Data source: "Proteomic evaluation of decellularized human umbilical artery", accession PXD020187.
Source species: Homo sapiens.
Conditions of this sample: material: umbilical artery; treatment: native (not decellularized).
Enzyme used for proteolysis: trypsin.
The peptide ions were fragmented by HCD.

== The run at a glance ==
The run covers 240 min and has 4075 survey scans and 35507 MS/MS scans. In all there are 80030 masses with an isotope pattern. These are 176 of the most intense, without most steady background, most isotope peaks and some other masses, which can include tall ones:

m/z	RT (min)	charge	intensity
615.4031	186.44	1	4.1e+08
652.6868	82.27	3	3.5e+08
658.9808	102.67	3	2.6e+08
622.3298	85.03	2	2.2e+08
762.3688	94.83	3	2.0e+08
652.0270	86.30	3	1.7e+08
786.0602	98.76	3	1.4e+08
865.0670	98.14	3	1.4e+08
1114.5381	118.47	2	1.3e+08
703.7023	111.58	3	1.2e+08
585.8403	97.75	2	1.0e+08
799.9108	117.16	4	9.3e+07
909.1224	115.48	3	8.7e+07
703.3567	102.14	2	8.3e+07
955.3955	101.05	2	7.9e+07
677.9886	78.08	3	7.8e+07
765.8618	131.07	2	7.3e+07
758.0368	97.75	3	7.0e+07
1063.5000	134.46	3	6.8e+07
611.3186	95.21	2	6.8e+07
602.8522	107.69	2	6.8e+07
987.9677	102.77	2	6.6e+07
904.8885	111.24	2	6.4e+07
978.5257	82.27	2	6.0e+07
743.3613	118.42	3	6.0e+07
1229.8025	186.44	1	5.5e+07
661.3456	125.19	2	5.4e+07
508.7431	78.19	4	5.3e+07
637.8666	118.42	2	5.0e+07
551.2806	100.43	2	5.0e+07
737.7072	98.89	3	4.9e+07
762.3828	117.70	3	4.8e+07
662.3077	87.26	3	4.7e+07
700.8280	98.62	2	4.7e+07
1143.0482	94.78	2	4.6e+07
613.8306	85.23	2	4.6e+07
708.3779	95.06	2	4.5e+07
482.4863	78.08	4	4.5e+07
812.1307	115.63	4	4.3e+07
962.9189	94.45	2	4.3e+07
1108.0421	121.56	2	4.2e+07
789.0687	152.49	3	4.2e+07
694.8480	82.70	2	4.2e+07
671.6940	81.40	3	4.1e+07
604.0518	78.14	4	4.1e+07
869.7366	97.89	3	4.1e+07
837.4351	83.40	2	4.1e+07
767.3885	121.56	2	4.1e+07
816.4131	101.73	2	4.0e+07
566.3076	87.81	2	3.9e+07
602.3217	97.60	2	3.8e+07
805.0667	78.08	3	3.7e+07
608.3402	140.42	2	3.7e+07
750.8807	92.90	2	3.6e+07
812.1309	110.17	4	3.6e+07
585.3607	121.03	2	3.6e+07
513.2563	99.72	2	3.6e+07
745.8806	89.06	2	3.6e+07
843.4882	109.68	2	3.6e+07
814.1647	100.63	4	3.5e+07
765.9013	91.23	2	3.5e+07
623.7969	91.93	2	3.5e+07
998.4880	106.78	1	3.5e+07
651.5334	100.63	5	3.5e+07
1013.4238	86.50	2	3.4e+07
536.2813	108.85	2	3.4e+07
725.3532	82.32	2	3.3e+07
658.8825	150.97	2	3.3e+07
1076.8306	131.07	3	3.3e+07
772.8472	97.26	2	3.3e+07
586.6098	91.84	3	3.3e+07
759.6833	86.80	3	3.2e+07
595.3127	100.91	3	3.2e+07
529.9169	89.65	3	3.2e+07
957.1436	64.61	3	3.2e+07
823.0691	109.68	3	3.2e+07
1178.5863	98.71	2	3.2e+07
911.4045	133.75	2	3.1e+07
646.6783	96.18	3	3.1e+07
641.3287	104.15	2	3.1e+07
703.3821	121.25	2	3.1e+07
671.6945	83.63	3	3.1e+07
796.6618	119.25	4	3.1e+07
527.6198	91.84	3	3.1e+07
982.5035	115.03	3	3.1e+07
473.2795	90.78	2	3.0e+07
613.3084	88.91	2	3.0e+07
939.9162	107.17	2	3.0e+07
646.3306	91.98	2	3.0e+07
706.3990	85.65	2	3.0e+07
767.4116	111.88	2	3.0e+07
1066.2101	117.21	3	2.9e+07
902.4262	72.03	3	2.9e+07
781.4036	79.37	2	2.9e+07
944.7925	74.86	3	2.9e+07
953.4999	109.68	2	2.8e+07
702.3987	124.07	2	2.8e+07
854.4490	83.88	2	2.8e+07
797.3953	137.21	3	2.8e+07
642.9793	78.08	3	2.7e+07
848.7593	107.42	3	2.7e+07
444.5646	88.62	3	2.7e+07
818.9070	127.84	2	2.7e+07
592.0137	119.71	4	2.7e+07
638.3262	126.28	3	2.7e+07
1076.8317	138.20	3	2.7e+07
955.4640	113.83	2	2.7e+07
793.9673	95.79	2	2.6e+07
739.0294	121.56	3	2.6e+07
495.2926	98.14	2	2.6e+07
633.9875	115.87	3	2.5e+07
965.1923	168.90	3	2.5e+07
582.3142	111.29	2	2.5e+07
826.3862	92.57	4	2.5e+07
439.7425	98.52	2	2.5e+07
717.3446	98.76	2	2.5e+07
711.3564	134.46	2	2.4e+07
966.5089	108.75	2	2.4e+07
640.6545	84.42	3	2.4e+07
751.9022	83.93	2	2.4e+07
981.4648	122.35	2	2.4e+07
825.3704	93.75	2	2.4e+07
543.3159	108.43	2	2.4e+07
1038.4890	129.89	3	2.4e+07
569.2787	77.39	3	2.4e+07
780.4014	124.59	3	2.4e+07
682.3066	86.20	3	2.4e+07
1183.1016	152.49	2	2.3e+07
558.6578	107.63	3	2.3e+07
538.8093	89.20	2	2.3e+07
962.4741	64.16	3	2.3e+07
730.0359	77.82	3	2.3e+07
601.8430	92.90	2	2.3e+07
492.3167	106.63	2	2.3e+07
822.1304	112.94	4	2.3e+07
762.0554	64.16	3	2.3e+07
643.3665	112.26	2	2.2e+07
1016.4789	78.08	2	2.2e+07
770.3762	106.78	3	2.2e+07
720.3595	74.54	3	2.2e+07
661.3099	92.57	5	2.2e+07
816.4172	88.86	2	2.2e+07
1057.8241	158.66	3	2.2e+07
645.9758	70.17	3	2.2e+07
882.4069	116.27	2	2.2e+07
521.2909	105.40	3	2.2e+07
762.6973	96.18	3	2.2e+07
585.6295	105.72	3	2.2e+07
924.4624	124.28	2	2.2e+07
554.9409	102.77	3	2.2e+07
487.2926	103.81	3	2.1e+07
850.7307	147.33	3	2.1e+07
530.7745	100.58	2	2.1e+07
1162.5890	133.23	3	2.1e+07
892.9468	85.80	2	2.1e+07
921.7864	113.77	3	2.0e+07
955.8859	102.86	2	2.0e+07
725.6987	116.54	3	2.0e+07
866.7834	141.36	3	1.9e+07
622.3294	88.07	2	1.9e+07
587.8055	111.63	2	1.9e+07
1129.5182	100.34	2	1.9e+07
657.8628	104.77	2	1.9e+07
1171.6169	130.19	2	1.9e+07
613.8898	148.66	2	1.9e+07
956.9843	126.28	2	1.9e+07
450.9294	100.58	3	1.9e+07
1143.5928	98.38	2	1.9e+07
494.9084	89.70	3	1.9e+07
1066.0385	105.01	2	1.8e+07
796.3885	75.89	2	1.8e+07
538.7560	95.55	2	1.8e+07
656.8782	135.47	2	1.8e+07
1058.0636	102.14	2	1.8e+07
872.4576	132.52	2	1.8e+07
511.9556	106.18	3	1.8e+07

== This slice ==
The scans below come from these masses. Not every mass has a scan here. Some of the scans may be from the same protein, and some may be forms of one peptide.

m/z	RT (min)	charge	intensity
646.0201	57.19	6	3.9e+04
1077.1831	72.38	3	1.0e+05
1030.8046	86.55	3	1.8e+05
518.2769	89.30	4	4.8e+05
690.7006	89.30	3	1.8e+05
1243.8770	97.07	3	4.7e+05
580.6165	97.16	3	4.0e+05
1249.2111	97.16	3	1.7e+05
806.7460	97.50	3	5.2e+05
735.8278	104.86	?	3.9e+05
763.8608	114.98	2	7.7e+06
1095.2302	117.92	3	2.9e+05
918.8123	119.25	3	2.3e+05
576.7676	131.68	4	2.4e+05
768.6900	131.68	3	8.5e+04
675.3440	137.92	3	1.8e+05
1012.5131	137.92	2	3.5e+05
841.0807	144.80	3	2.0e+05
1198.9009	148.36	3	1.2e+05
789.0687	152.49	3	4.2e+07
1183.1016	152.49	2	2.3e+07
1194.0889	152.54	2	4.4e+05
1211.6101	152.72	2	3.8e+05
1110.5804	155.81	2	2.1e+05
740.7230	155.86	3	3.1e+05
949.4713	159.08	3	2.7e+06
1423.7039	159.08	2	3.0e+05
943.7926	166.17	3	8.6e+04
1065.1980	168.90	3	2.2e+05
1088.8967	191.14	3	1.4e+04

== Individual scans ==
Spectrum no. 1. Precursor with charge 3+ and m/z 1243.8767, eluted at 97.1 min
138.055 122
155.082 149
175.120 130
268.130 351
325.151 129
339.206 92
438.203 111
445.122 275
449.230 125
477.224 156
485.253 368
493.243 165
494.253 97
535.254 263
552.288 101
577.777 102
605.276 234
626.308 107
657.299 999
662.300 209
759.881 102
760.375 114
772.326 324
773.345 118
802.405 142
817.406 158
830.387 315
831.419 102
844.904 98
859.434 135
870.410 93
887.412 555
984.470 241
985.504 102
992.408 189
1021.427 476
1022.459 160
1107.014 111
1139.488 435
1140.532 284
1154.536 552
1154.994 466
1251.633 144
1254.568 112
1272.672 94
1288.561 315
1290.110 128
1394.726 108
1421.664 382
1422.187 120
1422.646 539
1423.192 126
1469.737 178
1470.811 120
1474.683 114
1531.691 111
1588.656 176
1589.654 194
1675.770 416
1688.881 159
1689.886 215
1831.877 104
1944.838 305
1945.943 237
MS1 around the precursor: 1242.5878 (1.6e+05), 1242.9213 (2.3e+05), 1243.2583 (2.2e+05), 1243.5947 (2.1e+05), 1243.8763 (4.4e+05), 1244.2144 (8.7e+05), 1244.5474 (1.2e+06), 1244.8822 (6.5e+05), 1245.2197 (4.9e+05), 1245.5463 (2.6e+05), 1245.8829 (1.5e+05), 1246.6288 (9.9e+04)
Rank 1: GPQGHQGPAGPP(ox)GPP(ox)GPP(ox)GPP(ox)GVSGGGYDFGYDGDFYR
Assignment confidence: 0.70
From: Collagen alpha-2(I) chain (COL1A2, P08123), if the peptide is right
Peak labels: {"y1": 175.120, "y3": 485.253, "y5": 657.299, "y6": 772.326, "y8": 992.408, "y9": 1139.488, "y14": 1588.656, "y18": 1944.838, "y19++": 1021.427, "y22++": 1154.994, "y25++": 1288.561, "b2": 155.082, "b5": 477.224, "b6": 605.276, "b7": 662.300, "b9": 830.387, "b10": 887.412, "b11": 984.470, "b13": 1154.536, "b13++": 577.777, "b14++": 626.308, "b16": 1421.664, "b19++": 844.904, "a5": 449.230, "GPP(ox) internal": 268.130, "GPP(ox)G internal": 325.151, "P(ox)GPP(ox)G internal": 438.203, "PAGPP(ox)G internal": 493.243, "PP(ox)GPP(ox)G internal": 535.254, "y14 13C": 1589.654}

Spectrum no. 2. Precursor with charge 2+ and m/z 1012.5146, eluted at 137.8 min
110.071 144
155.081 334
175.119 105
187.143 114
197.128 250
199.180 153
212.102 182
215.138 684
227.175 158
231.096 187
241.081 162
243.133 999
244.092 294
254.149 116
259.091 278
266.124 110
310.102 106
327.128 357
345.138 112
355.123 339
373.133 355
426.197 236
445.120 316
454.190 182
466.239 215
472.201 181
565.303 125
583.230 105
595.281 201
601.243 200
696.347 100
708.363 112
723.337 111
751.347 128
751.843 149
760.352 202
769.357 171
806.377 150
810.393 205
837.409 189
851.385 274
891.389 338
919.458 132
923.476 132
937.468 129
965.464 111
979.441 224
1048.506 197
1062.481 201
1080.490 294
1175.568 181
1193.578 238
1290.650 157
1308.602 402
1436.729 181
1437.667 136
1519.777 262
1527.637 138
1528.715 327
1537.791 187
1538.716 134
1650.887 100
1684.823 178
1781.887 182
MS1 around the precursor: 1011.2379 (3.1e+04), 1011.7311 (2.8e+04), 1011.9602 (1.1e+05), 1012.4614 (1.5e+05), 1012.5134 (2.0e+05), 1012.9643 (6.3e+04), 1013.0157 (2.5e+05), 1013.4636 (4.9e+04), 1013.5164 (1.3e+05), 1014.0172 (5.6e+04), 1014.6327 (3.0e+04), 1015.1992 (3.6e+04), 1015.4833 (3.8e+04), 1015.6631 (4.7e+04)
Rank 1: EENVEIHQTLDQTLLEL
Assignment confidence: 0.99
From: Isoform 2 of Tropomyosin beta chain (TPM2, P07951-2) (or a close relative)
Peak labels: {"b2": 259.091, "b3": 373.133, "b4": 472.201, "b5": 601.243, "b7": 851.385, "b8": 979.441, "b9": 1080.490, "b10": 1193.578, "b11": 1308.602, "b13++": 769.357, "y2-H2O": 243.133, "b2-H2O": 241.081, "b3-H2O": 355.123, "b4-H2O": 454.190, "b5-H2O": 583.230, "b9-H2O": 1062.481, "b10-H2O": 1175.568, "b13-H2O++": 760.352, "a2": 231.096, "a3": 345.138, "imm(H)": 110.071}

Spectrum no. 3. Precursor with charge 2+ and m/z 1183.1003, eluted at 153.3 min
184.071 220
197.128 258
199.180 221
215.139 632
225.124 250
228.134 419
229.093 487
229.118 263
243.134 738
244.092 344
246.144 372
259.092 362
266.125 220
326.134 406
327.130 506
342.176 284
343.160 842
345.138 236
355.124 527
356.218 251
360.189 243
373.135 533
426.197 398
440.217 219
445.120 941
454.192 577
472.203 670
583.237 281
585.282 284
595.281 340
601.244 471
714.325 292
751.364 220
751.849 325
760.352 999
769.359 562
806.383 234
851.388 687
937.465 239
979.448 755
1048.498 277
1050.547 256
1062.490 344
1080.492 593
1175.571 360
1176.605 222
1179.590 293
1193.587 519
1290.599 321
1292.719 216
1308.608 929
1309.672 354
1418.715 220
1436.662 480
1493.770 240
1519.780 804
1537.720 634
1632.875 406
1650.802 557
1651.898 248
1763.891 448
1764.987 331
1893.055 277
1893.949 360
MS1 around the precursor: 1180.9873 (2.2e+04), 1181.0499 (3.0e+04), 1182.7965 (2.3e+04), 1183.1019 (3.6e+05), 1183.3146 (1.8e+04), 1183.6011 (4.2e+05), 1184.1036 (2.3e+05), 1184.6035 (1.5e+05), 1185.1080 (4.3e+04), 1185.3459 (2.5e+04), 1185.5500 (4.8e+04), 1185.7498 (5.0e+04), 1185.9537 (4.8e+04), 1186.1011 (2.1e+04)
Compared with scan 2, the neutral mass is about 341.17 Da heavier. Recurring here: scan 2's b4, b5, b7, b8, b9, b10, b11 and b13++.
Rank 1: EENVEIHQTLDQTLLELNNL
Assignment confidence: 0.99
From: Isoform 2 of Tropomyosin beta chain (TPM2, P07951-2) (or a close relative)
Peak labels: {"y2": 246.144, "y3": 360.189, "b2": 259.092, "b3": 373.135, "b4": 472.203, "b5": 601.244, "b6": 714.325, "b7": 851.388, "b8": 979.448, "b9": 1080.492, "b10": 1193.587, "b11": 1308.608, "b12": 1436.662, "b13": 1537.720, "b13++": 769.359, "b14": 1650.802, "b15": 1763.891, "y2-H2O": 228.134, "y2-NH3": 229.118, "y3-H2O": 342.176, "y3-NH3": 343.160, "y5-NH3": 585.282, "b3-H2O": 355.124, "b4-H2O": 454.192, "b5-H2O": 583.237, "b9-H2O": 1062.490, "b10-H2O": 1175.571, "b11-H2O": 1290.599, "b13-H2O++": 760.352, "a3": 345.138, "TL-H2O internal": 197.128, "TL internal": 215.139, "EI-H2O internal": 225.124, "NN internal": 229.093, "EI internal": 243.134, "EN internal": 244.092, "HQ internal": 266.125, "LLE internal": 356.218}

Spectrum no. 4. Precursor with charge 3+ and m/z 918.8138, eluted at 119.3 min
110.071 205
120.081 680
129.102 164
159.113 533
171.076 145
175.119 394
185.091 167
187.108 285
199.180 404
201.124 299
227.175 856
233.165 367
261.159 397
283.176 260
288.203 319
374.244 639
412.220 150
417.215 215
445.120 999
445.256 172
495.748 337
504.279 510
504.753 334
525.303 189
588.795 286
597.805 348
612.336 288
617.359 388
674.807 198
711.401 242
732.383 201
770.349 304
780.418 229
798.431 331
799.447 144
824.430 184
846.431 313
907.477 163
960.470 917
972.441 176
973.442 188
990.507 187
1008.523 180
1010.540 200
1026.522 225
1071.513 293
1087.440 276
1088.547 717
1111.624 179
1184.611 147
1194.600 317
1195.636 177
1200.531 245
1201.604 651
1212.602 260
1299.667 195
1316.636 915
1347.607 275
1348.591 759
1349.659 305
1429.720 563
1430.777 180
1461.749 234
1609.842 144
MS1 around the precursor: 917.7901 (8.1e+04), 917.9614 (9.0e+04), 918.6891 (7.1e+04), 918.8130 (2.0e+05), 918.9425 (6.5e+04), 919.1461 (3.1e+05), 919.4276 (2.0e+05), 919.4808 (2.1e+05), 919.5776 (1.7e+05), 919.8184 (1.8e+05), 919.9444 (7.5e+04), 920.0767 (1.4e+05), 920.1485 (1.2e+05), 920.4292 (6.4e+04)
Rank 1: SVPK(cam)EISPDTTLLDLQNNDISELR
Assignment confidence: 0.60
Next best: SVPKE(cam)ISPDTTLLDLQNNDISELR (0.05)
From: Biglycan (BGN, P21810), if the peptide is right
Peak labels, taking the likeliest candidate: {"y1": 175.119, "y2": 288.203, "y4": 504.279, "y5": 617.359, "y6": 732.383, "y7": 846.431, "y8": 960.470, "y9": 1088.547, "y10": 1201.604, "y11": 1316.636, "y12": 1429.720, "b2": 187.108, "b6": 711.401, "b7": 798.431, "b11": 1212.602, "y9-NH3": 1071.513, "b7-H2O": 780.418, "b11-H2O": 1194.600, "b11-H2O++": 597.805, "a2": 159.113, "a11": 1184.611, "SP internal": 185.091, "LL-CO internal": 199.180, "IS internal": 201.124, "LL internal": 227.175, "PK(cam) internal": 283.176, "PK(cam)E internal": 412.220, "PK(cam)EI internal": 525.303, "PK(cam)EIS internal": 612.336}

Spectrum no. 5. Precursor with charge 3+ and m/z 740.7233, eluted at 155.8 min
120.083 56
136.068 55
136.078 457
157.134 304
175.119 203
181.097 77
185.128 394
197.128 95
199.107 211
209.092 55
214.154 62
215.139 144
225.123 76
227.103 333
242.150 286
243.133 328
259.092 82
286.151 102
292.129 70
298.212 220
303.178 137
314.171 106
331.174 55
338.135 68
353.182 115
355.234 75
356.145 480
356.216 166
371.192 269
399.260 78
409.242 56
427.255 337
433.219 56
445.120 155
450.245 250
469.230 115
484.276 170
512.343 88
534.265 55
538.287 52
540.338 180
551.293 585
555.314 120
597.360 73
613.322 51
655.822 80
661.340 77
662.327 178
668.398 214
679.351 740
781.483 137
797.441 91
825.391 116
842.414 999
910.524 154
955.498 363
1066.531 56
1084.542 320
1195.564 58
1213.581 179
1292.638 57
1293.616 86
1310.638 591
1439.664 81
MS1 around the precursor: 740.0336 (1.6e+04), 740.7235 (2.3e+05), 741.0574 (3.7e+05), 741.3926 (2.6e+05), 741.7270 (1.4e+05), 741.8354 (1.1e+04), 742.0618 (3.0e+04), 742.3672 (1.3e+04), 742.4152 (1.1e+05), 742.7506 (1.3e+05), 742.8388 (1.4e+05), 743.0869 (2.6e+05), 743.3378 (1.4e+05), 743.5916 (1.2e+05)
Rank 1: ALLELQLEPEELYQTFQR
Assignment confidence: 0.99
From: Elongation factor 2 (EEF2, P13639)
Peak labels: {"y1": 175.119, "y2": 303.178, "y3": 450.245, "y4": 551.293, "y5": 679.351, "y6": 842.414, "y7": 955.498, "y8": 1084.542, "y9": 1213.581, "y10": 1310.638, "y10++": 655.822, "b2": 185.128, "b3": 298.212, "b4": 427.255, "b5": 540.338, "b6": 668.398, "b7": 781.483, "b8": 910.524, "y2-NH3": 286.151, "y3-NH3": 433.219, "y4-NH3": 534.265, "y5-H2O": 661.340, "y5-NH3": 662.327, "y5-H2O++": 331.174, "y6-NH3": 825.391, "y8-H2O": 1066.531, "y9-H2O": 1195.564, "y10-NH3": 1293.616, "b4-H2O": 409.242, "a2": 157.134, "a4": 399.260, "a5": 512.343, "EP-CO internal": 199.107, "EP-H2O internal": 209.092, "LQ-CO internal": 214.154, "LE-CO internal": 215.139, "LE-H2O internal": 225.123, "EP internal": 227.103, "LQ internal": 242.150, "LE internal": 243.133, "EE internal": 259.092, "YQ internal": 292.129, "EPE-H2O internal": 338.135, "ELQ-H2O internal": 353.182, "LQL internal": 355.234, "EPE internal": 356.145, "LLE internal": 356.216, "ELQ internal": 371.192, "LEPE internal": 469.230, "LELQ internal": 484.276, "imm(F)": 120.083, "imm(Y)": 136.078}

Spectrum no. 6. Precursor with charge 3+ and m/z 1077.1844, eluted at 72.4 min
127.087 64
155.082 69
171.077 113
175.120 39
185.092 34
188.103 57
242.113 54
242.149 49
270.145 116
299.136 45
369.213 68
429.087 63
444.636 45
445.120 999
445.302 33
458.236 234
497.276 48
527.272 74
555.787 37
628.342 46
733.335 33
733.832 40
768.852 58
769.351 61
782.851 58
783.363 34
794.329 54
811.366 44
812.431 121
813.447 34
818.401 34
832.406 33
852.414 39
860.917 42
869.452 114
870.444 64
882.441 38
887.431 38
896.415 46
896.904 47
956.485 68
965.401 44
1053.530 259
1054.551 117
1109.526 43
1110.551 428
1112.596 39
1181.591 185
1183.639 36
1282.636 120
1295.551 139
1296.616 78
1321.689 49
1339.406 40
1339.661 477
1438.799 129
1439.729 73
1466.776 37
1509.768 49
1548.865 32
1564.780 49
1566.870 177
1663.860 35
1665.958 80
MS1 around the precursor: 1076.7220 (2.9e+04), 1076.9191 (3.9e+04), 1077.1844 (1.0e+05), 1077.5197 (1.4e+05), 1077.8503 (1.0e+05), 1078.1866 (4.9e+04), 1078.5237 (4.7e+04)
Rank 1: GPSGP(ox)P(ox)GP(ox)DGNKGEP(ox)GVVGAVGTAGPSGPSGLPGER
Assignment confidence: 0.30
From: Collagen alpha-2(I) chain (COL1A2, P08123), if the peptide is right
Peak labels: {"y1": 175.120, "y4": 458.236, "y6": 628.342, "y8": 812.431, "y9": 869.452, "y10": 956.485, "y11": 1053.530, "y11++": 527.272, "y12": 1110.551, "y12++": 555.787, "y13": 1181.591, "y14": 1282.636, "y15": 1339.661, "y17": 1509.768, "b2": 155.082, "b3": 242.113, "b4": 299.136, "b14": 1295.551, "b17++": 782.851, "b20++": 896.415, "y9-NH3": 852.414, "a2": 127.087, "GP(ox) internal": 171.077, "PS internal": 185.092, "P(ox)GV internal": 270.145, "P(ox)GVV internal": 369.213, "P(ox)GVVGA internal": 497.276}

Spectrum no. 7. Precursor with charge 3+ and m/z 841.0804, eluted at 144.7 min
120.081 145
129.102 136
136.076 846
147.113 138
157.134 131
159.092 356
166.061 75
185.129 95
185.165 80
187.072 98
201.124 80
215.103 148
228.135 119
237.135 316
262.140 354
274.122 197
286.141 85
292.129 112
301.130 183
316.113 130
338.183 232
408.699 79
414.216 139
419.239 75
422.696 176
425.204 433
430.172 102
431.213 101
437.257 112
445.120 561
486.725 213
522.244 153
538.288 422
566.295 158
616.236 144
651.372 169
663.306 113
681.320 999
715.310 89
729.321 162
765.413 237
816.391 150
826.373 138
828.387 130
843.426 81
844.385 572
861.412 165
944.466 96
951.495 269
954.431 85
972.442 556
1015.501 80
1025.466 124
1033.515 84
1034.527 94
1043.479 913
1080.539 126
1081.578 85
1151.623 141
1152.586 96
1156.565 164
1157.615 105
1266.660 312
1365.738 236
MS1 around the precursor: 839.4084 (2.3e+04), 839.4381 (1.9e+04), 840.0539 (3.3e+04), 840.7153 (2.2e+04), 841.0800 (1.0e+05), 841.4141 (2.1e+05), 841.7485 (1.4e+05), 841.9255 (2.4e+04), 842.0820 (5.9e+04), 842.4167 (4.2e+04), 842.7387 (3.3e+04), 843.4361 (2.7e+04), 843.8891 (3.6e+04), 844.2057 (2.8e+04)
Rank 1: VHTVEDYQAIVDAEWNILYDK
Assignment confidence: 0.95
From: T-complex protein 1 subunit eta (CCT7, Q99832)
Peak labels: {"y1": 147.113, "y2": 262.140, "y3": 425.204, "y4": 538.288, "y5": 651.372, "y6": 765.413, "y7": 951.495, "y8": 1080.539, "b2": 237.135, "b3": 338.183, "b5": 566.295, "b6": 681.320, "b7": 844.385, "b7++": 422.696, "b8": 972.442, "b8++": 486.725, "b9": 1043.479, "b9++": 522.244, "b10": 1156.565, "y1-H2O": 129.102, "b4-H2O": 419.239, "b6-H2O": 663.306, "b7-H2O": 826.373, "b8-H2O": 954.431, "b9-H2O": 1025.466, "a7": 816.391, "AI-CO internal": 157.134, "AI internal": 185.129, "DA internal": 187.072, "TV internal": 201.124, "VD internal": 215.103, "NI internal": 228.135, "VDA internal": 286.141, "YQ internal": 292.129, "WN internal": 301.130, "DAE internal": 316.113, "WNI internal": 414.216, "EWN internal": 430.172, "imm(Y)": 136.076, "imm(W)": 159.092}

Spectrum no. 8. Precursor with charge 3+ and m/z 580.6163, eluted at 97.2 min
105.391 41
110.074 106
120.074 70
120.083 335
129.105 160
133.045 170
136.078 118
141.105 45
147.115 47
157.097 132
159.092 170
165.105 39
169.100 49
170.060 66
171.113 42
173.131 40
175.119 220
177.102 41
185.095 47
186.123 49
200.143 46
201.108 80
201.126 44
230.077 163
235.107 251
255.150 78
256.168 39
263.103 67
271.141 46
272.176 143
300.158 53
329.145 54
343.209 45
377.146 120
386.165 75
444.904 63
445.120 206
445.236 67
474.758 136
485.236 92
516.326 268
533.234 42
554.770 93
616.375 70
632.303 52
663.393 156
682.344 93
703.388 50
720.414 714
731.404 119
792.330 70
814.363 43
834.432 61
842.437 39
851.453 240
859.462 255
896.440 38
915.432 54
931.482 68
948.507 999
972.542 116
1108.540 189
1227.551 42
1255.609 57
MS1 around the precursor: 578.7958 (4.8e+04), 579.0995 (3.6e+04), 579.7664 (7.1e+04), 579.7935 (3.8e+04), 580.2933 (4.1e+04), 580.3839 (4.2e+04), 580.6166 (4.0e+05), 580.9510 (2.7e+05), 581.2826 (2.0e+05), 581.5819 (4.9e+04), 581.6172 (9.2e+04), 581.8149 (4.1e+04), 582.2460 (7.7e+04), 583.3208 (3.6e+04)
Rank 1: VGVNDFC(cam)PMGFGVK(cam)R
Assignment confidence: 0.75
From: Biglycan (BGN, P21810), if the peptide is right
Peak labels: {"y1": 175.119, "y4": 516.326, "y5": 663.393, "y6": 720.414, "y7": 851.453, "y8": 948.507, "y8++": 474.758, "y9": 1108.540, "y9++": 554.770, "y10": 1255.609, "b2": 157.097, "b3": 256.168, "b5": 485.236, "b6": 632.303, "b7": 792.330, "y2-NH3": 343.209, "y6-NH3": 703.388, "y7-NH3": 834.432, "y8-NH3": 931.482, "a2": 129.105, "ND internal": 230.077, "DF-CO internal": 235.107, "DF internal": 263.103, "GVN internal": 271.141, "VND internal": 329.145, "NDF internal": 377.146, "GVND internal": 386.165, "imm(F)": 120.083}

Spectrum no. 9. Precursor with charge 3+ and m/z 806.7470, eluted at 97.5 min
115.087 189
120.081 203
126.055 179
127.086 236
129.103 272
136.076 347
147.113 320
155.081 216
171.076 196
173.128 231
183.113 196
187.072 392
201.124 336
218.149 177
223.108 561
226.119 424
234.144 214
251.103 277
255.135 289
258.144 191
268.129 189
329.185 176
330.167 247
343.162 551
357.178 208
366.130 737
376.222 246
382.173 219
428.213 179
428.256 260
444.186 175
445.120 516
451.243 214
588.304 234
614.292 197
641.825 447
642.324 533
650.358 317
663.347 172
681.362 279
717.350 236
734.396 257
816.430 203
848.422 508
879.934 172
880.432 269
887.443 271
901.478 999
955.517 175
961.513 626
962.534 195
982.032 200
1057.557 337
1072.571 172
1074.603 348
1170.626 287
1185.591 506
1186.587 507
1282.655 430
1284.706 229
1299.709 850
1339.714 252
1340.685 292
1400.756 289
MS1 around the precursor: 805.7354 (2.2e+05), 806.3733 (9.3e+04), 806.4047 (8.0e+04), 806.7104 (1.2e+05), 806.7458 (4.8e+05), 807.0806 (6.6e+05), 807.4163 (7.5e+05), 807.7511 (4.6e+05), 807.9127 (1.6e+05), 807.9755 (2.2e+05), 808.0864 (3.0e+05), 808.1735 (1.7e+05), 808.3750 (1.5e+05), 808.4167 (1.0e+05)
Rank 1: GEVGLP(ox)GLSGPVGPP(ox)GNP(ox)GANGLTGAK
Assignment confidence: 0.20
Next best: GEVGLPGLSGP(ox)VGPP(ox)GNP(ox)GANGLTGAK (0.15)
From: Collagen alpha-2(I) chain (COL1A2, P08123), if the peptide is right
Peak labels, taking the likeliest candidate: {"y1": 147.113, "y2": 218.149, "y4": 376.222, "y10": 901.478, "y10++": 451.243, "y13": 1185.591, "y14": 1282.655, "y14++": 641.825, "b2": 187.072, "b4": 343.162, "y1-H2O": 129.103, "y2-NH3": 201.124, "b3-H2O": 268.129, "a3": 258.144, "GLTG internal": 329.185, "PP(ox)GN internal": 382.173, "P(ox)GLSG internal": 428.213, "y14++ 13C": 642.324, "y13 13C": 1186.587}

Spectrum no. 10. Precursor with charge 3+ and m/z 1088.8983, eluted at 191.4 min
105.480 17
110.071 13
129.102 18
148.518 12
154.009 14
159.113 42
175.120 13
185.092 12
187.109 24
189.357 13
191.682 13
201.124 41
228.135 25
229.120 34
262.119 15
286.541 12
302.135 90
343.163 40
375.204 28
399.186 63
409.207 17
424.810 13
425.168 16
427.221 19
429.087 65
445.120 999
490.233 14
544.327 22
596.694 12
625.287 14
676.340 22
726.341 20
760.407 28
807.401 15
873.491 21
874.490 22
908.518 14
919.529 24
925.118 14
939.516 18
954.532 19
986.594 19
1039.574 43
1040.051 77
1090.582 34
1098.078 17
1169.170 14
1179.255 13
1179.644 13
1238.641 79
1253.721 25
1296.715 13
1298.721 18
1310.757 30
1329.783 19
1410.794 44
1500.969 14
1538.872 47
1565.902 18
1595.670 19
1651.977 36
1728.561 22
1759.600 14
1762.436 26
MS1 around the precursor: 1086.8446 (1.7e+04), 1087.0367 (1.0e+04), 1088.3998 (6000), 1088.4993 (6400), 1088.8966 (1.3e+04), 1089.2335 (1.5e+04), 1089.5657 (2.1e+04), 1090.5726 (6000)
Rank 1: SVDLNFLPSVDPETVLQTGHELLSELQQR
Assignment confidence: 0.90
From: SEC14 domain and spectrin repeat-containing protein 1 (SESTD1, Q86VW0)
Peak labels: {"y1": 175.120, "y4": 544.327, "y6": 760.407, "y7": 873.491, "y18++": 1039.574, "y22++": 1238.641, "b2": 187.109, "b3": 302.135, "b6": 676.340, "a2": 159.113, "imm(H)": 110.071, "y7 13C": 874.490}

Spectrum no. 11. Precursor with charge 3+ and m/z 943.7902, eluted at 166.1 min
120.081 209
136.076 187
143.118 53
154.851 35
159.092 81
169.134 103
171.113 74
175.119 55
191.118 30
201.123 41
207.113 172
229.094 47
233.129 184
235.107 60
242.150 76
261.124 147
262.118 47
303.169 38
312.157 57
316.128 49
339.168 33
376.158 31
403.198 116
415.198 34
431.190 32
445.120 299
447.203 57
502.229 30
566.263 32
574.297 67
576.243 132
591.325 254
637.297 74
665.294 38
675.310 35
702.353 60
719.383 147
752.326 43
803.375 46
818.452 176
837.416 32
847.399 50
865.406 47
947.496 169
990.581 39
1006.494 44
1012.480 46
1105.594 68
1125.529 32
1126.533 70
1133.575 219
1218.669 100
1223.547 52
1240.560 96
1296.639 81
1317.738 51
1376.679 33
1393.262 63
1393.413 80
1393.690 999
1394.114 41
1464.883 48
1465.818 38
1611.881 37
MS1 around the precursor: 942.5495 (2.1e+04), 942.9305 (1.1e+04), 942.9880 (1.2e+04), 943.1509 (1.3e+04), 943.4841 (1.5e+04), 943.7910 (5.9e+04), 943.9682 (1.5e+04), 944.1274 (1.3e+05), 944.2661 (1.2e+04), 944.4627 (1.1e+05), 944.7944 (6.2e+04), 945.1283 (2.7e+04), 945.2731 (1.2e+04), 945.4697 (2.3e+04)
Rank 1: AYYN(-nh3)GISLFNNPVPYWEVQPATFR
Assignment confidence: 0.70
From: Biglycan (BGN, P21810), if the peptide is right
Peak labels: {"y1": 175.119, "y5": 591.325, "y6": 719.383, "y7": 818.452, "y8": 947.496, "y9": 1133.575, "y10": 1296.639, "y11": 1393.690, "b2": 235.107, "b6": 665.294, "b7": 752.326, "b8": 865.406, "b9": 1012.480, "b10": 1126.533, "b11": 1240.560, "y5-NH3": 574.297, "y6-NH3": 702.353, "y11-NH3": 1376.679, "b8-H2O": 847.399, "b11-NH3": 1223.547, "a2": 207.113, "a6": 637.297, "a8": 837.416, "GI-CO internal": 143.118, "GI internal": 171.113, "IS internal": 201.123, "NN internal": 229.094, "PY-CO internal": 233.129, "PY internal": 261.124, "FN internal": 262.118, "WE internal": 316.128, "WEV internal": 415.198, "YN(-nh3)GI internal": 431.190, "PYW internal": 447.203, "PYWE internal": 576.243, "PYWEV internal": 675.310, "PYWEVQ internal": 803.375, "imm(F)": 120.081, "imm(Y)": 136.076, "imm(W)": 159.092}

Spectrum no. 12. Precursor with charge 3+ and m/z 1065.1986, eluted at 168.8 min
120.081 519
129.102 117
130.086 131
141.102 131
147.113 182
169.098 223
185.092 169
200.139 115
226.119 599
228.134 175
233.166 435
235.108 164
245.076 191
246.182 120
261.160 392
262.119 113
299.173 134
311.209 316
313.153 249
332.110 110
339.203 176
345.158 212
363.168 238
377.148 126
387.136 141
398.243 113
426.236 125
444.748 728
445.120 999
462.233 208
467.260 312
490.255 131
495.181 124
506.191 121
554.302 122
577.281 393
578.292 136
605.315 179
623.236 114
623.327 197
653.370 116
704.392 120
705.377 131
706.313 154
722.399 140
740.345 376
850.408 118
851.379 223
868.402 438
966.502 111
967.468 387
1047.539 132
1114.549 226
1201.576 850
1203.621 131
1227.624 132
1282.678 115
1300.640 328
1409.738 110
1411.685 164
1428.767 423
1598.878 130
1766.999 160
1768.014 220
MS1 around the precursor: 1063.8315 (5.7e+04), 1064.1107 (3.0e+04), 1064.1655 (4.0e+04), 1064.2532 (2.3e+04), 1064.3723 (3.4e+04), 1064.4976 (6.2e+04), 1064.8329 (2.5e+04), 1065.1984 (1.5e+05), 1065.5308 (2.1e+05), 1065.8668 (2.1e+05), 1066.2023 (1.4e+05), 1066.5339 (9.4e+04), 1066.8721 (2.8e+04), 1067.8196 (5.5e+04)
Rank 1: FIFNTVGGFDEISPAGIQVSFVQYSDEVK
Assignment confidence: 0.90
From: Collagen alpha-1(XII) chain (COL12A1, Q99715)
Peak labels: {"y1": 147.113, "y2": 246.182, "y4": 490.255, "y5": 577.281, "y6": 740.345, "y7": 868.402, "y8": 967.468, "y9": 1114.549, "y10": 1201.576, "y11": 1300.640, "b2": 261.160, "b5": 623.327, "b6": 722.399, "y1-H2O": 129.102, "y1-NH3": 130.086, "y7-H2O": 850.408, "y7-NH3": 851.379, "y12-NH3": 1411.685, "b5-H2O": 605.315, "a2": 233.166, "PAG internal": 226.119, "GGF internal": 262.119, "GIQ internal": 299.173, "SPAG internal": 313.153, "SDE internal": 332.110, "PAGI internal": 339.203, "FNT-H2O internal": 345.158, "FNT internal": 363.168, "GGFD internal": 377.148, "GIQV internal": 398.243, "FNTV internal": 462.233, "PAGIQ internal": 467.260, "imm(F)": 120.081}

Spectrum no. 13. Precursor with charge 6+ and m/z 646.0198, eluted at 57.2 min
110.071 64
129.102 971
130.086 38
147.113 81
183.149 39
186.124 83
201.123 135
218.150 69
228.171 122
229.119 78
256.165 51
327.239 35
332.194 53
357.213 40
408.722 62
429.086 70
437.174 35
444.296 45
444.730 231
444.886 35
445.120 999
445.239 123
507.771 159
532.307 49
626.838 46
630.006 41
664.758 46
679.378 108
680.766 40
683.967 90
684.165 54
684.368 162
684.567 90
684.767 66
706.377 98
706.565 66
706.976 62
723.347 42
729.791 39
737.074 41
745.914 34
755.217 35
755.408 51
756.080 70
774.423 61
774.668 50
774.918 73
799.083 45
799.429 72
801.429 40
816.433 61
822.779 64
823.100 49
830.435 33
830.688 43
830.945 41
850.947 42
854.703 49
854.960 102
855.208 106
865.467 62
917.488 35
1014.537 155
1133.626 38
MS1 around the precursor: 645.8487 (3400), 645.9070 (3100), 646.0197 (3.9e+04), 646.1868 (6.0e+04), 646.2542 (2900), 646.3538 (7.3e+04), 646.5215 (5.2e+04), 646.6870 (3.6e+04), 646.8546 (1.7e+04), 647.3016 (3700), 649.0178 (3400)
Rank 1: unidentified

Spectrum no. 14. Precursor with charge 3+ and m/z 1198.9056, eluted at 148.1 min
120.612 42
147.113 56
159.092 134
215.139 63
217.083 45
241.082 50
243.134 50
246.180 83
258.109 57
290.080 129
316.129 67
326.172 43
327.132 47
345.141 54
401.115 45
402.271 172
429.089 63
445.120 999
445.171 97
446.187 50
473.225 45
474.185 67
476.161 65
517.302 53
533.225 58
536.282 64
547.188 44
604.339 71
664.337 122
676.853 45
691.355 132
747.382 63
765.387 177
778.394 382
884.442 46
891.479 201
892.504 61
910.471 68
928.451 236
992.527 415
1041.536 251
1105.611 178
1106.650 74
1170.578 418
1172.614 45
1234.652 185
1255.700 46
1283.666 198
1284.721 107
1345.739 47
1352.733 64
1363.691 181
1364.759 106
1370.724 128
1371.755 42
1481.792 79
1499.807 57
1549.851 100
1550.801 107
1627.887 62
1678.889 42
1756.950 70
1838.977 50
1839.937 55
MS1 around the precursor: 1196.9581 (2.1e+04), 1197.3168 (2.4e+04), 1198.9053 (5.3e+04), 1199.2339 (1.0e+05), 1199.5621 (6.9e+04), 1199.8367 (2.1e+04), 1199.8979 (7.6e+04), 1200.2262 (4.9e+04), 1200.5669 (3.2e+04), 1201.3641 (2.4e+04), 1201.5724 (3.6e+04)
Rank 1: GLIDHQTYLELSEQEC(cam)EWEEITISSSDGVVK
Assignment confidence: 0.90
From: Plectin (PLEC, Q15149)
Peak labels: {"y1": 147.113, "y2": 246.180, "y4": 402.271, "y5": 517.302, "y7": 691.355, "y8": 778.394, "y9": 891.479, "y10": 992.527, "y11": 1105.611, "y12": 1234.652, "y13": 1363.691, "b5": 536.282, "b6": 664.337, "b7": 765.387, "b8": 928.451, "b9": 1041.536, "b10": 1170.578, "b11": 1283.666, "b7-H2O": 747.382, "b12-H2O++": 676.853, "IT internal": 215.139, "SE internal": 217.083, "LE internal": 243.134, "EQ internal": 258.109, "EC(cam) internal": 290.080, "EW internal": 316.129, "SEQ-H2O internal": 327.132, "SEQ internal": 345.141, "EWE internal": 445.171, "EEIT internal": 473.225, "SEQE internal": 474.185, "C(cam)EW internal": 476.161, "imm(W)": 159.092}

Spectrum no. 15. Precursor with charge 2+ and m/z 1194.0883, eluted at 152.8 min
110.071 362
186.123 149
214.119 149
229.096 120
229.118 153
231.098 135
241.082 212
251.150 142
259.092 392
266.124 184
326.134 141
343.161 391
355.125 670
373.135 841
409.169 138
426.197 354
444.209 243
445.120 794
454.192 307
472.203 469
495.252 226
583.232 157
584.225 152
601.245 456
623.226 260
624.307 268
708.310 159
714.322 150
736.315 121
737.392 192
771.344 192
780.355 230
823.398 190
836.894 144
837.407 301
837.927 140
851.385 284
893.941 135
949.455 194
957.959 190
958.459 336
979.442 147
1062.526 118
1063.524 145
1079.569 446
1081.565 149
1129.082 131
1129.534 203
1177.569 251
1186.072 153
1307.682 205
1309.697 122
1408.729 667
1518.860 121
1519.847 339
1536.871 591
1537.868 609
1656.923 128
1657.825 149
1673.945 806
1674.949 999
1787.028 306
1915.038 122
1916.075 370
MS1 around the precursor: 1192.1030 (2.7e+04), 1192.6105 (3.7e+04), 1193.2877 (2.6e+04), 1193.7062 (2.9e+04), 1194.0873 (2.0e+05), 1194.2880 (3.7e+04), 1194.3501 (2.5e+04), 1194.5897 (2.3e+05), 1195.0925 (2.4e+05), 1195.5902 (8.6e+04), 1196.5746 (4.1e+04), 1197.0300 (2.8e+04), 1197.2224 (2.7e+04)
Rank 1: unassigned

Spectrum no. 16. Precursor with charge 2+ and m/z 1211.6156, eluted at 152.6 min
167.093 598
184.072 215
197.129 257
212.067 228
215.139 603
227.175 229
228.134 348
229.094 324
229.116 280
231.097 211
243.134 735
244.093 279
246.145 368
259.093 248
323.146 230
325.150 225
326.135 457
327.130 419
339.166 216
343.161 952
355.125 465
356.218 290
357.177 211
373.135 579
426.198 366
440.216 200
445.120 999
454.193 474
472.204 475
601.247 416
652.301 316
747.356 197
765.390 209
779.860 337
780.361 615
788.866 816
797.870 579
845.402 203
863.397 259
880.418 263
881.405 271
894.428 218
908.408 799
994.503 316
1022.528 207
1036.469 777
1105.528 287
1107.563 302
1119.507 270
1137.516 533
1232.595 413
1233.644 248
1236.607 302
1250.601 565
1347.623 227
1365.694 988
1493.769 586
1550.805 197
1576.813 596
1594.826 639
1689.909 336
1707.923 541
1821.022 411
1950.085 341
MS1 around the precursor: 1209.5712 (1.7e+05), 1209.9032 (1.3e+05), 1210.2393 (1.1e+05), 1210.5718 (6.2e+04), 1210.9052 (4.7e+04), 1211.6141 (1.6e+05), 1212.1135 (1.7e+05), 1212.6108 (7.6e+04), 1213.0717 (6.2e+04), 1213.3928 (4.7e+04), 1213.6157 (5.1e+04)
Rank 1: EENVEIH(cam)QTLDQTLLELNNL
Assignment confidence: 0.40
From: Isoform 2 of Tropomyosin beta chain (TPM2, P07951-2) (or a close relative), if the peptide is right
Peak labels: {"y2": 246.145, "b2": 259.093, "b3": 373.135, "b4": 472.204, "b5": 601.247, "b7": 908.408, "b8": 1036.469, "b9": 1137.516, "b10": 1250.601, "b13++": 797.870, "y2-H2O": 228.134, "y2-NH3": 229.116, "y3-NH3": 343.161, "b3-H2O": 355.125, "b4-H2O": 454.193, "b9-H2O": 1119.507, "b10-H2O": 1232.595, "b11-H2O": 1347.623, "b13-H2O++": 788.866, "b14-H2O++": 845.402, "a2": 231.097, "a7": 880.418, "LLE internal": 356.218, "LDQ internal": 357.177}

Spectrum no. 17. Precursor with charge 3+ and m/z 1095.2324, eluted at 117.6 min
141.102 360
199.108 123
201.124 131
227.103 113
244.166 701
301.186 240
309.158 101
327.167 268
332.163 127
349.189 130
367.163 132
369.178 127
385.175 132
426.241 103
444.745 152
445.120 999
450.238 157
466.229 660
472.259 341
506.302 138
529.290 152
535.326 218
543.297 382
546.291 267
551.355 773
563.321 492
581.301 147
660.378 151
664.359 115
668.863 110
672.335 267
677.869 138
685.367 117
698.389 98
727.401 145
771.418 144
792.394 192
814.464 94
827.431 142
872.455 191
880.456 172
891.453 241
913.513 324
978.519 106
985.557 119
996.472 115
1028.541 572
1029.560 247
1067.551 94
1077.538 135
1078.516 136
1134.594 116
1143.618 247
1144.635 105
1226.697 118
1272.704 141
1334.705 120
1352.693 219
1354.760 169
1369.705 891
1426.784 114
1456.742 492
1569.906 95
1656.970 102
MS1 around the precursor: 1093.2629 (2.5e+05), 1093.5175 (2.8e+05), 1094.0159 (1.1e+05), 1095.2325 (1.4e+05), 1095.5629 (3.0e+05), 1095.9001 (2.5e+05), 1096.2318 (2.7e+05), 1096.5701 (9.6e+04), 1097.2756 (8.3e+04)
Rank 1: (cam)-KYTLPPGVDPTQVSSSLSPEGTLTVEAPMPK
Assignment confidence: 0.50
Next best: K(cam)YTLPPGVDPTQVSSSLSPEGTLTVEAPMPK (0.20)
From: Heat shock protein beta-1 (HSPB1, P04792), if the peptide is right
Peak labels, taking the likeliest candidate: {"y2": 244.166, "y4": 472.259, "y5": 543.297, "y6": 672.335, "y7": 771.418, "y8": 872.455, "y9": 985.557, "y11": 1143.618, "y13": 1369.705, "y13++": 685.367, "y14": 1456.742, "b2": 349.189, "b3": 450.238, "b4": 563.321, "b5": 660.378, "b8": 913.513, "b9": 1028.541, "b13++": 727.401, "y13-NH3": 1352.693, "b2-NH3": 332.163, "b4-NH3": 546.291, "a4": 535.326, "PT internal": 199.108, "SL internal": 201.124, "PE internal": 227.103, "PTQ-H2O internal": 309.158, "PTQ internal": 327.167, "PGVD internal": 369.178, "PEGT internal": 385.175, "PPGVD internal": 466.229}

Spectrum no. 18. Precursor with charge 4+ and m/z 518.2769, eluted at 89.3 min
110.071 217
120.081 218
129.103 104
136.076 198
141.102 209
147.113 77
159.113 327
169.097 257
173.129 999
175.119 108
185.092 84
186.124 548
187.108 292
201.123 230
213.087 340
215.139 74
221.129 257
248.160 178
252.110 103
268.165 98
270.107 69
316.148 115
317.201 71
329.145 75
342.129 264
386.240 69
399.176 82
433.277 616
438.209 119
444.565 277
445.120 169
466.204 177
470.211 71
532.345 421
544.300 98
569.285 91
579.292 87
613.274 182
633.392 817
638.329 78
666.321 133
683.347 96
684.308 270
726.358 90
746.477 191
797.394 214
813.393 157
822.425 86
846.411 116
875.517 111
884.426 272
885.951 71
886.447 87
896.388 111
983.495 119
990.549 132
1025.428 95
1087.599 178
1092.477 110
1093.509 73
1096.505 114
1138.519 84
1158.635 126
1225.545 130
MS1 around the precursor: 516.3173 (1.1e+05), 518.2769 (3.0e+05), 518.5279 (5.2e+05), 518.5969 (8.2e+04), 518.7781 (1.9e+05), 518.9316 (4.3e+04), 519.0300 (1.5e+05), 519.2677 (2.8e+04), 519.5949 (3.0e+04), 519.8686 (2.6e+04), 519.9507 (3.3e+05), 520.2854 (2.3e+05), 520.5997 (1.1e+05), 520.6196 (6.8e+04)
Rank 1: VSLDVNHFAPDELTVK(cam)TK
Assignment confidence: 0.90
From: Heat shock protein beta-1 (HSPB1, P04792)
Peak labels: {"y1": 147.113, "y2": 248.160, "y3": 433.277, "y4": 532.345, "y5": 633.392, "y5++": 317.201, "y6": 746.477, "y7": 875.517, "y8": 990.549, "y9": 1087.599, "y9++": 544.300, "y10": 1158.635, "y15++": 885.951, "b2": 187.108, "b9": 983.495, "y1-H2O": 129.103, "b2-H2O": 169.097, "a2": 159.113, "SLD internal": 316.148, "DVN internal": 329.145, "PDE internal": 342.129, "TVK(cam) internal": 386.240, "NHF internal": 399.176, "DVNH internal": 466.204, "NHFA internal": 470.211, "imm(H)": 110.071, "imm(F)": 120.081, "y15++ 13C": 886.447}

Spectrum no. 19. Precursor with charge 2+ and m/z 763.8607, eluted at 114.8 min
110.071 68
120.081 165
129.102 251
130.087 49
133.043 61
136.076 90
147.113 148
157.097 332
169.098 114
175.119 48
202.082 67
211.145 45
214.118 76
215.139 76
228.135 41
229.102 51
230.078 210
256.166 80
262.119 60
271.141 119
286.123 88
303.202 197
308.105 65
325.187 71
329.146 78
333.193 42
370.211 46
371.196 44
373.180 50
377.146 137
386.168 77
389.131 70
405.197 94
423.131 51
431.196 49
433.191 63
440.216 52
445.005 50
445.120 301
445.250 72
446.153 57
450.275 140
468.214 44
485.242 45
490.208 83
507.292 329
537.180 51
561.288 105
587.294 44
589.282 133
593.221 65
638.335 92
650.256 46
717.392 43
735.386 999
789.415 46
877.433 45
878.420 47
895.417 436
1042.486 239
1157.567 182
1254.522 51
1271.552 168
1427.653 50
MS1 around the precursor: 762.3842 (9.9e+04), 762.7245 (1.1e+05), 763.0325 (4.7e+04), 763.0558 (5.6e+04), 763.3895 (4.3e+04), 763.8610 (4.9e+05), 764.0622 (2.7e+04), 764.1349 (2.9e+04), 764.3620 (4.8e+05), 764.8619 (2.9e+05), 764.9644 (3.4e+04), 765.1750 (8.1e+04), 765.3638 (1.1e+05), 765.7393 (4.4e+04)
Rank 1: VGVNDFC(cam)PMGFGVK
Assignment confidence: 0.99
From: Biglycan (BGN, P21810)
Peak labels: {"y1": 147.113, "y3": 303.202, "y4": 450.275, "y5": 507.292, "y6": 638.335, "y7": 735.386, "y8": 895.417, "y9": 1042.486, "y11": 1271.552, "y13": 1427.653, "b2": 157.097, "b3": 256.166, "b4": 370.211, "b5": 485.242, "y1-NH3": 130.087, "y11-NH3": 1254.522, "b5-NH3": 468.214, "a2": 129.102, "ND-CO internal": 202.082, "VN internal": 214.118, "PM internal": 229.102, "ND internal": 230.078, "GFG internal": 262.119, "GVN internal": 271.141, "PMG internal": 286.123, "FC(cam) internal": 308.105, "VND internal": 329.146, "NDF internal": 377.146, "GVND internal": 386.168, "C(cam)PM internal": 389.131, "DFC(cam) internal": 423.131, "PMGF internal": 433.191, "C(cam)PMG internal": 446.153, "NDFC(cam) internal": 537.180, "PMGFGV internal": 589.282, "imm(F)": 120.081, "imm(C(cam))": 133.043}

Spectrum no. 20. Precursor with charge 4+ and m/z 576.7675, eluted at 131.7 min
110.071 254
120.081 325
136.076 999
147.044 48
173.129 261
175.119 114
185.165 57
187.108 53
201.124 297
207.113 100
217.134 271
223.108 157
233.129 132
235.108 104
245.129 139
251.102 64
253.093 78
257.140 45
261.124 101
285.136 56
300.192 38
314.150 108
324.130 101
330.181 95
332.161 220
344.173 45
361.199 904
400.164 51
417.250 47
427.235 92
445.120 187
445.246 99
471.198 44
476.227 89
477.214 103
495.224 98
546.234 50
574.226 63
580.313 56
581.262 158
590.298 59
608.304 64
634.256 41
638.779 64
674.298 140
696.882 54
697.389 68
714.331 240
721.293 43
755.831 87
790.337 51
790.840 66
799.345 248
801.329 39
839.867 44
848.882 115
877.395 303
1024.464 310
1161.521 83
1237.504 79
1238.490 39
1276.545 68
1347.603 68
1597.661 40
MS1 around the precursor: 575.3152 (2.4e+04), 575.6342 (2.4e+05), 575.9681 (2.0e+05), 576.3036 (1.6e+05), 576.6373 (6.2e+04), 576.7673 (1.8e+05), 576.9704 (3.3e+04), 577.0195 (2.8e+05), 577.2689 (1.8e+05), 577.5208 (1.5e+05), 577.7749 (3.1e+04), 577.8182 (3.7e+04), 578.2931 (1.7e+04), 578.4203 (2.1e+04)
Rank 1: YPFSIVSYADHFYHTDWR
Assignment confidence: 0.99
From: Nidogen-2 (NID2, Q14112)
Peak labels: {"y1": 175.119, "y2": 361.199, "y3": 476.227, "y5": 714.331, "y6": 877.395, "y7": 1024.464, "y8": 1161.521, "y8++": 581.262, "y9": 1276.545, "y9++": 638.779, "y10++": 674.298, "y11++": 755.831, "y12++": 799.345, "y13++": 848.882, "b2": 261.124, "b4": 495.224, "b5": 608.304, "y2-NH3": 344.173, "y12-H2O++": 790.337, "y12-NH3++": 790.840, "y13-H2O++": 839.867, "b4-H2O": 477.214, "b5-H2O": 590.298, "a2": 233.129, "a5": 580.313, "SI-CO internal": 173.129, "VS internal": 187.108, "SI internal": 201.124, "FS-CO internal": 207.113, "PF-CO internal": 217.134, "SY-CO internal": 223.108, "FS internal": 235.108, "PF internal": 245.129, "SY internal": 251.102, "DH internal": 253.093, "HF-CO internal": 257.140, "HF internal": 285.136, "SIV internal": 300.192, "PFS-H2O internal": 314.150, "ADH internal": 324.130, "PFS internal": 332.161, "DHF internal": 400.164, "PFSI internal": 445.246, "ADHF internal": 471.198, "imm(H)": 110.071, "imm(F)": 120.081, "imm(Y)": 136.076}

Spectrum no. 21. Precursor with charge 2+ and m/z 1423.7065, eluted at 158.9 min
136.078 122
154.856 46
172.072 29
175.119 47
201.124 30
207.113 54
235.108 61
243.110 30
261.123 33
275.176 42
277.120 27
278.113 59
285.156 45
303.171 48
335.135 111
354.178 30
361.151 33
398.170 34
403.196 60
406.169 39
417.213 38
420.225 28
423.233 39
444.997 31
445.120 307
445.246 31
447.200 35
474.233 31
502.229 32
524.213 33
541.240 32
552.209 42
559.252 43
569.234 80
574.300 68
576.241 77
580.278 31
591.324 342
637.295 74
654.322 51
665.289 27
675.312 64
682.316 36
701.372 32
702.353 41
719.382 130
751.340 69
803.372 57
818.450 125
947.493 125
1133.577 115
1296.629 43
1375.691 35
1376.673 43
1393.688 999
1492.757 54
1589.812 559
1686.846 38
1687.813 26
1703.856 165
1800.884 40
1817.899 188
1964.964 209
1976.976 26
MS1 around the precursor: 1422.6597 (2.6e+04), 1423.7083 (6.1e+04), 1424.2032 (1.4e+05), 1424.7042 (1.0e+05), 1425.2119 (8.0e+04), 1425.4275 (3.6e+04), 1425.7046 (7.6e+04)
Rank 1: AYYNGISLFNNPVPYWEVQPATFR
Assignment confidence: 0.99
From: Biglycan (BGN, P21810)
Peak labels: {"y1": 175.119, "y3": 423.233, "y5": 591.324, "y6": 719.382, "y7": 818.450, "y8": 947.493, "y9": 1133.577, "y10": 1296.629, "y11": 1393.688, "y12": 1492.757, "y13": 1589.812, "y14": 1703.856, "y15": 1817.899, "y16": 1964.964, "b2": 235.108, "b3": 398.170, "b5": 569.234, "b6": 682.316, "y5-NH3": 574.300, "y6-H2O": 701.372, "y6-NH3": 702.353, "y11-NH3": 1376.673, "y15-NH3": 1800.884, "b5-NH3": 552.209, "b6-NH3": 665.289, "b7-H2O": 751.340, "a2": 207.113, "a5": 541.240, "a6": 654.322, "NG internal": 172.072, "IS internal": 201.124, "PY internal": 261.123, "YN internal": 278.113, "NGI internal": 285.156, "YNG internal": 335.135, "PATF internal": 417.213, "PYW internal": 447.200, "PYWE internal": 576.241, "PYWEV internal": 675.312, "PYWEVQ internal": 803.372}

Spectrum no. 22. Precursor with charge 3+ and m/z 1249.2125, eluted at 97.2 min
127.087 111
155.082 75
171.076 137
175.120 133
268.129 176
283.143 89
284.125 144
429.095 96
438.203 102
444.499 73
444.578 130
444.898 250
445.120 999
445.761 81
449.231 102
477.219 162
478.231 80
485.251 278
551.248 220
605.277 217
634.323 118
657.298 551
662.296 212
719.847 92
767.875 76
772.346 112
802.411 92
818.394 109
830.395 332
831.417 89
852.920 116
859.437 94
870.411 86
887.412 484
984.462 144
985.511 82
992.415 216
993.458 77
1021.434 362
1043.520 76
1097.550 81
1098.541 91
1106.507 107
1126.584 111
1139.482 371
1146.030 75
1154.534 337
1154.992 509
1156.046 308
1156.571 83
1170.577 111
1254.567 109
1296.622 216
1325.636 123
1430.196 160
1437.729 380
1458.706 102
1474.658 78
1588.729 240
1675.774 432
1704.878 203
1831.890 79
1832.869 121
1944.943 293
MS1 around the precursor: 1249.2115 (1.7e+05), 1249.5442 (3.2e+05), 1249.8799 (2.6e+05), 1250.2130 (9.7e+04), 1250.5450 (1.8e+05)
Rank 1: GPQGHQGPAGPP(ox)GP(ox)P(ox)GPP(ox)GP(ox)PGVSGGGYDFGYDGDFYR
Assignment confidence: 0.15
Next best: GPQGHQGPAGPP(ox)GP(ox)P(ox)GP(ox)PGPP(ox)GVSGGGYDFGYDGDFYR (0.15)
From: Collagen alpha-2(I) chain (COL1A2, P08123), if the peptide is right
Peak labels, taking the likeliest candidate: {"y1": 175.120, "y3": 485.251, "y5": 657.298, "y8": 992.415, "y9": 1139.482, "y19++": 1021.434, "y22++": 1154.992, "b2": 155.082, "b3": 283.143, "b5": 477.219, "b6": 605.277, "b7": 662.296, "b9": 830.395, "b10": 887.412, "b11": 984.462, "b13": 1154.534, "b27-H2O++": 1156.046, "a2": 127.087, "P(ox)G internal": 171.076, "GPP(ox) internal": 268.129, "P(ox)GP(ox) internal": 284.125, "PP(ox)GP(ox)P internal": 478.231, "PP(ox)GP(ox)P(ox)G internal": 551.248}

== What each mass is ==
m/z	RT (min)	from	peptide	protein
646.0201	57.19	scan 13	unknown	-
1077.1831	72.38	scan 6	GPSGP(ox)P(ox)GP(ox)DGNKGEP(ox)GVVGAVGTAGPSGPSGLPGER (only a guess)	COL1A2, if the peptide is right
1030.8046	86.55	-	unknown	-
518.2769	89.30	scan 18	VSLDVNHFAPDELTVK(cam)TK	HSPB1
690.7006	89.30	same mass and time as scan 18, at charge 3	VSLDVNHFAPDELTVK(cam)TK	HSPB1
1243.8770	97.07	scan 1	GPQGHQGPAGPP(ox)GPP(ox)GPP(ox)GPP(ox)GVSGGGYDFGYDGDFYR (uncertain)	COL1A2, if the peptide is right
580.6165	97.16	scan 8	VGVNDFC(cam)PMGFGVK(cam)R (uncertain)	BGN, if the peptide is right
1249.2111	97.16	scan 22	GPQGHQGPAGPP(ox)GP(ox)P(ox)GPP(ox)GP(ox)PGVSGGGYDFGYDGDFYR (only a guess)	COL1A2, if the peptide is right
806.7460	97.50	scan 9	GEVGLP(ox)GLSGPVGPP(ox)GNP(ox)GANGLTGAK (only a guess)	COL1A2, if the peptide is right
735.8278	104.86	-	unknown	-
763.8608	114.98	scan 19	VGVNDFC(cam)PMGFGVK	BGN
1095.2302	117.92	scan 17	(cam)-KYTLPPGVDPTQVSSSLSPEGTLTVEAPMPK (uncertain)	HSPB1, if the peptide is right
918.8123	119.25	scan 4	SVPK(cam)EISPDTTLLDLQNNDISELR (uncertain)	BGN, if the peptide is right
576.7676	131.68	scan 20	YPFSIVSYADHFYHTDWR	NID2
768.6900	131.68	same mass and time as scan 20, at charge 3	YPFSIVSYADHFYHTDWR	NID2
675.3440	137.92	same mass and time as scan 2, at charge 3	EENVEIHQTLDQTLLEL	TPM2 (or a close relative)
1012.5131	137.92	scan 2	EENVEIHQTLDQTLLEL	TPM2 (or a close relative)
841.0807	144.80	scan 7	VHTVEDYQAIVDAEWNILYDK	CCT7
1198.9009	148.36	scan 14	GLIDHQTYLELSEQEC(cam)EWEEITISSSDGVVK	PLEC
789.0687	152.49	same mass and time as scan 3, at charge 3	EENVEIHQTLDQTLLELNNL	TPM2 (or a close relative)
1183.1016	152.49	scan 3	EENVEIHQTLDQTLLELNNL	TPM2 (or a close relative)
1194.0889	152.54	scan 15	unknown	-
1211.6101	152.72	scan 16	EENVEIH(cam)QTLDQTLLELNNL (only a guess)	TPM2 (or a close relative), if the peptide is right
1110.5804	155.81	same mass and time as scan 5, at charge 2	ALLELQLEPEELYQTFQR	EEF2
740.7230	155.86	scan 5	ALLELQLEPEELYQTFQR	EEF2
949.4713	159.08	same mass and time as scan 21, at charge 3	AYYNGISLFNNPVPYWEVQPATFR	BGN
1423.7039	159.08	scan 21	AYYNGISLFNNPVPYWEVQPATFR	BGN
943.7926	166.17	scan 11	AYYN(-nh3)GISLFNNPVPYWEVQPATFR (uncertain)	BGN, if the peptide is right
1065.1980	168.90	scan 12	FIFNTVGGFDEISPAGIQVSFVQYSDEVK	COL12A1
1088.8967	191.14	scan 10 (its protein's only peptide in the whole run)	SVDLNFLPSVDPETVLQTGHELLSELQQR	SESTD1 (rests on one peptide)

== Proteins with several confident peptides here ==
- Scans 2 and 3: 2 peptides of Isoform 2 of Tropomyosin beta chain (TPM2, P07951-2). These scans cover residues 265-284 of its 284 residues. Each could also come from a close relative. Scan 16 may belong here too.
- Scans 19 and 21: 2 peptides of Biglycan (BGN, P21810). These scans cover residues 315-328 and 330-353 of its 368 residues. Scans 4, 8 and 11 may belong here too.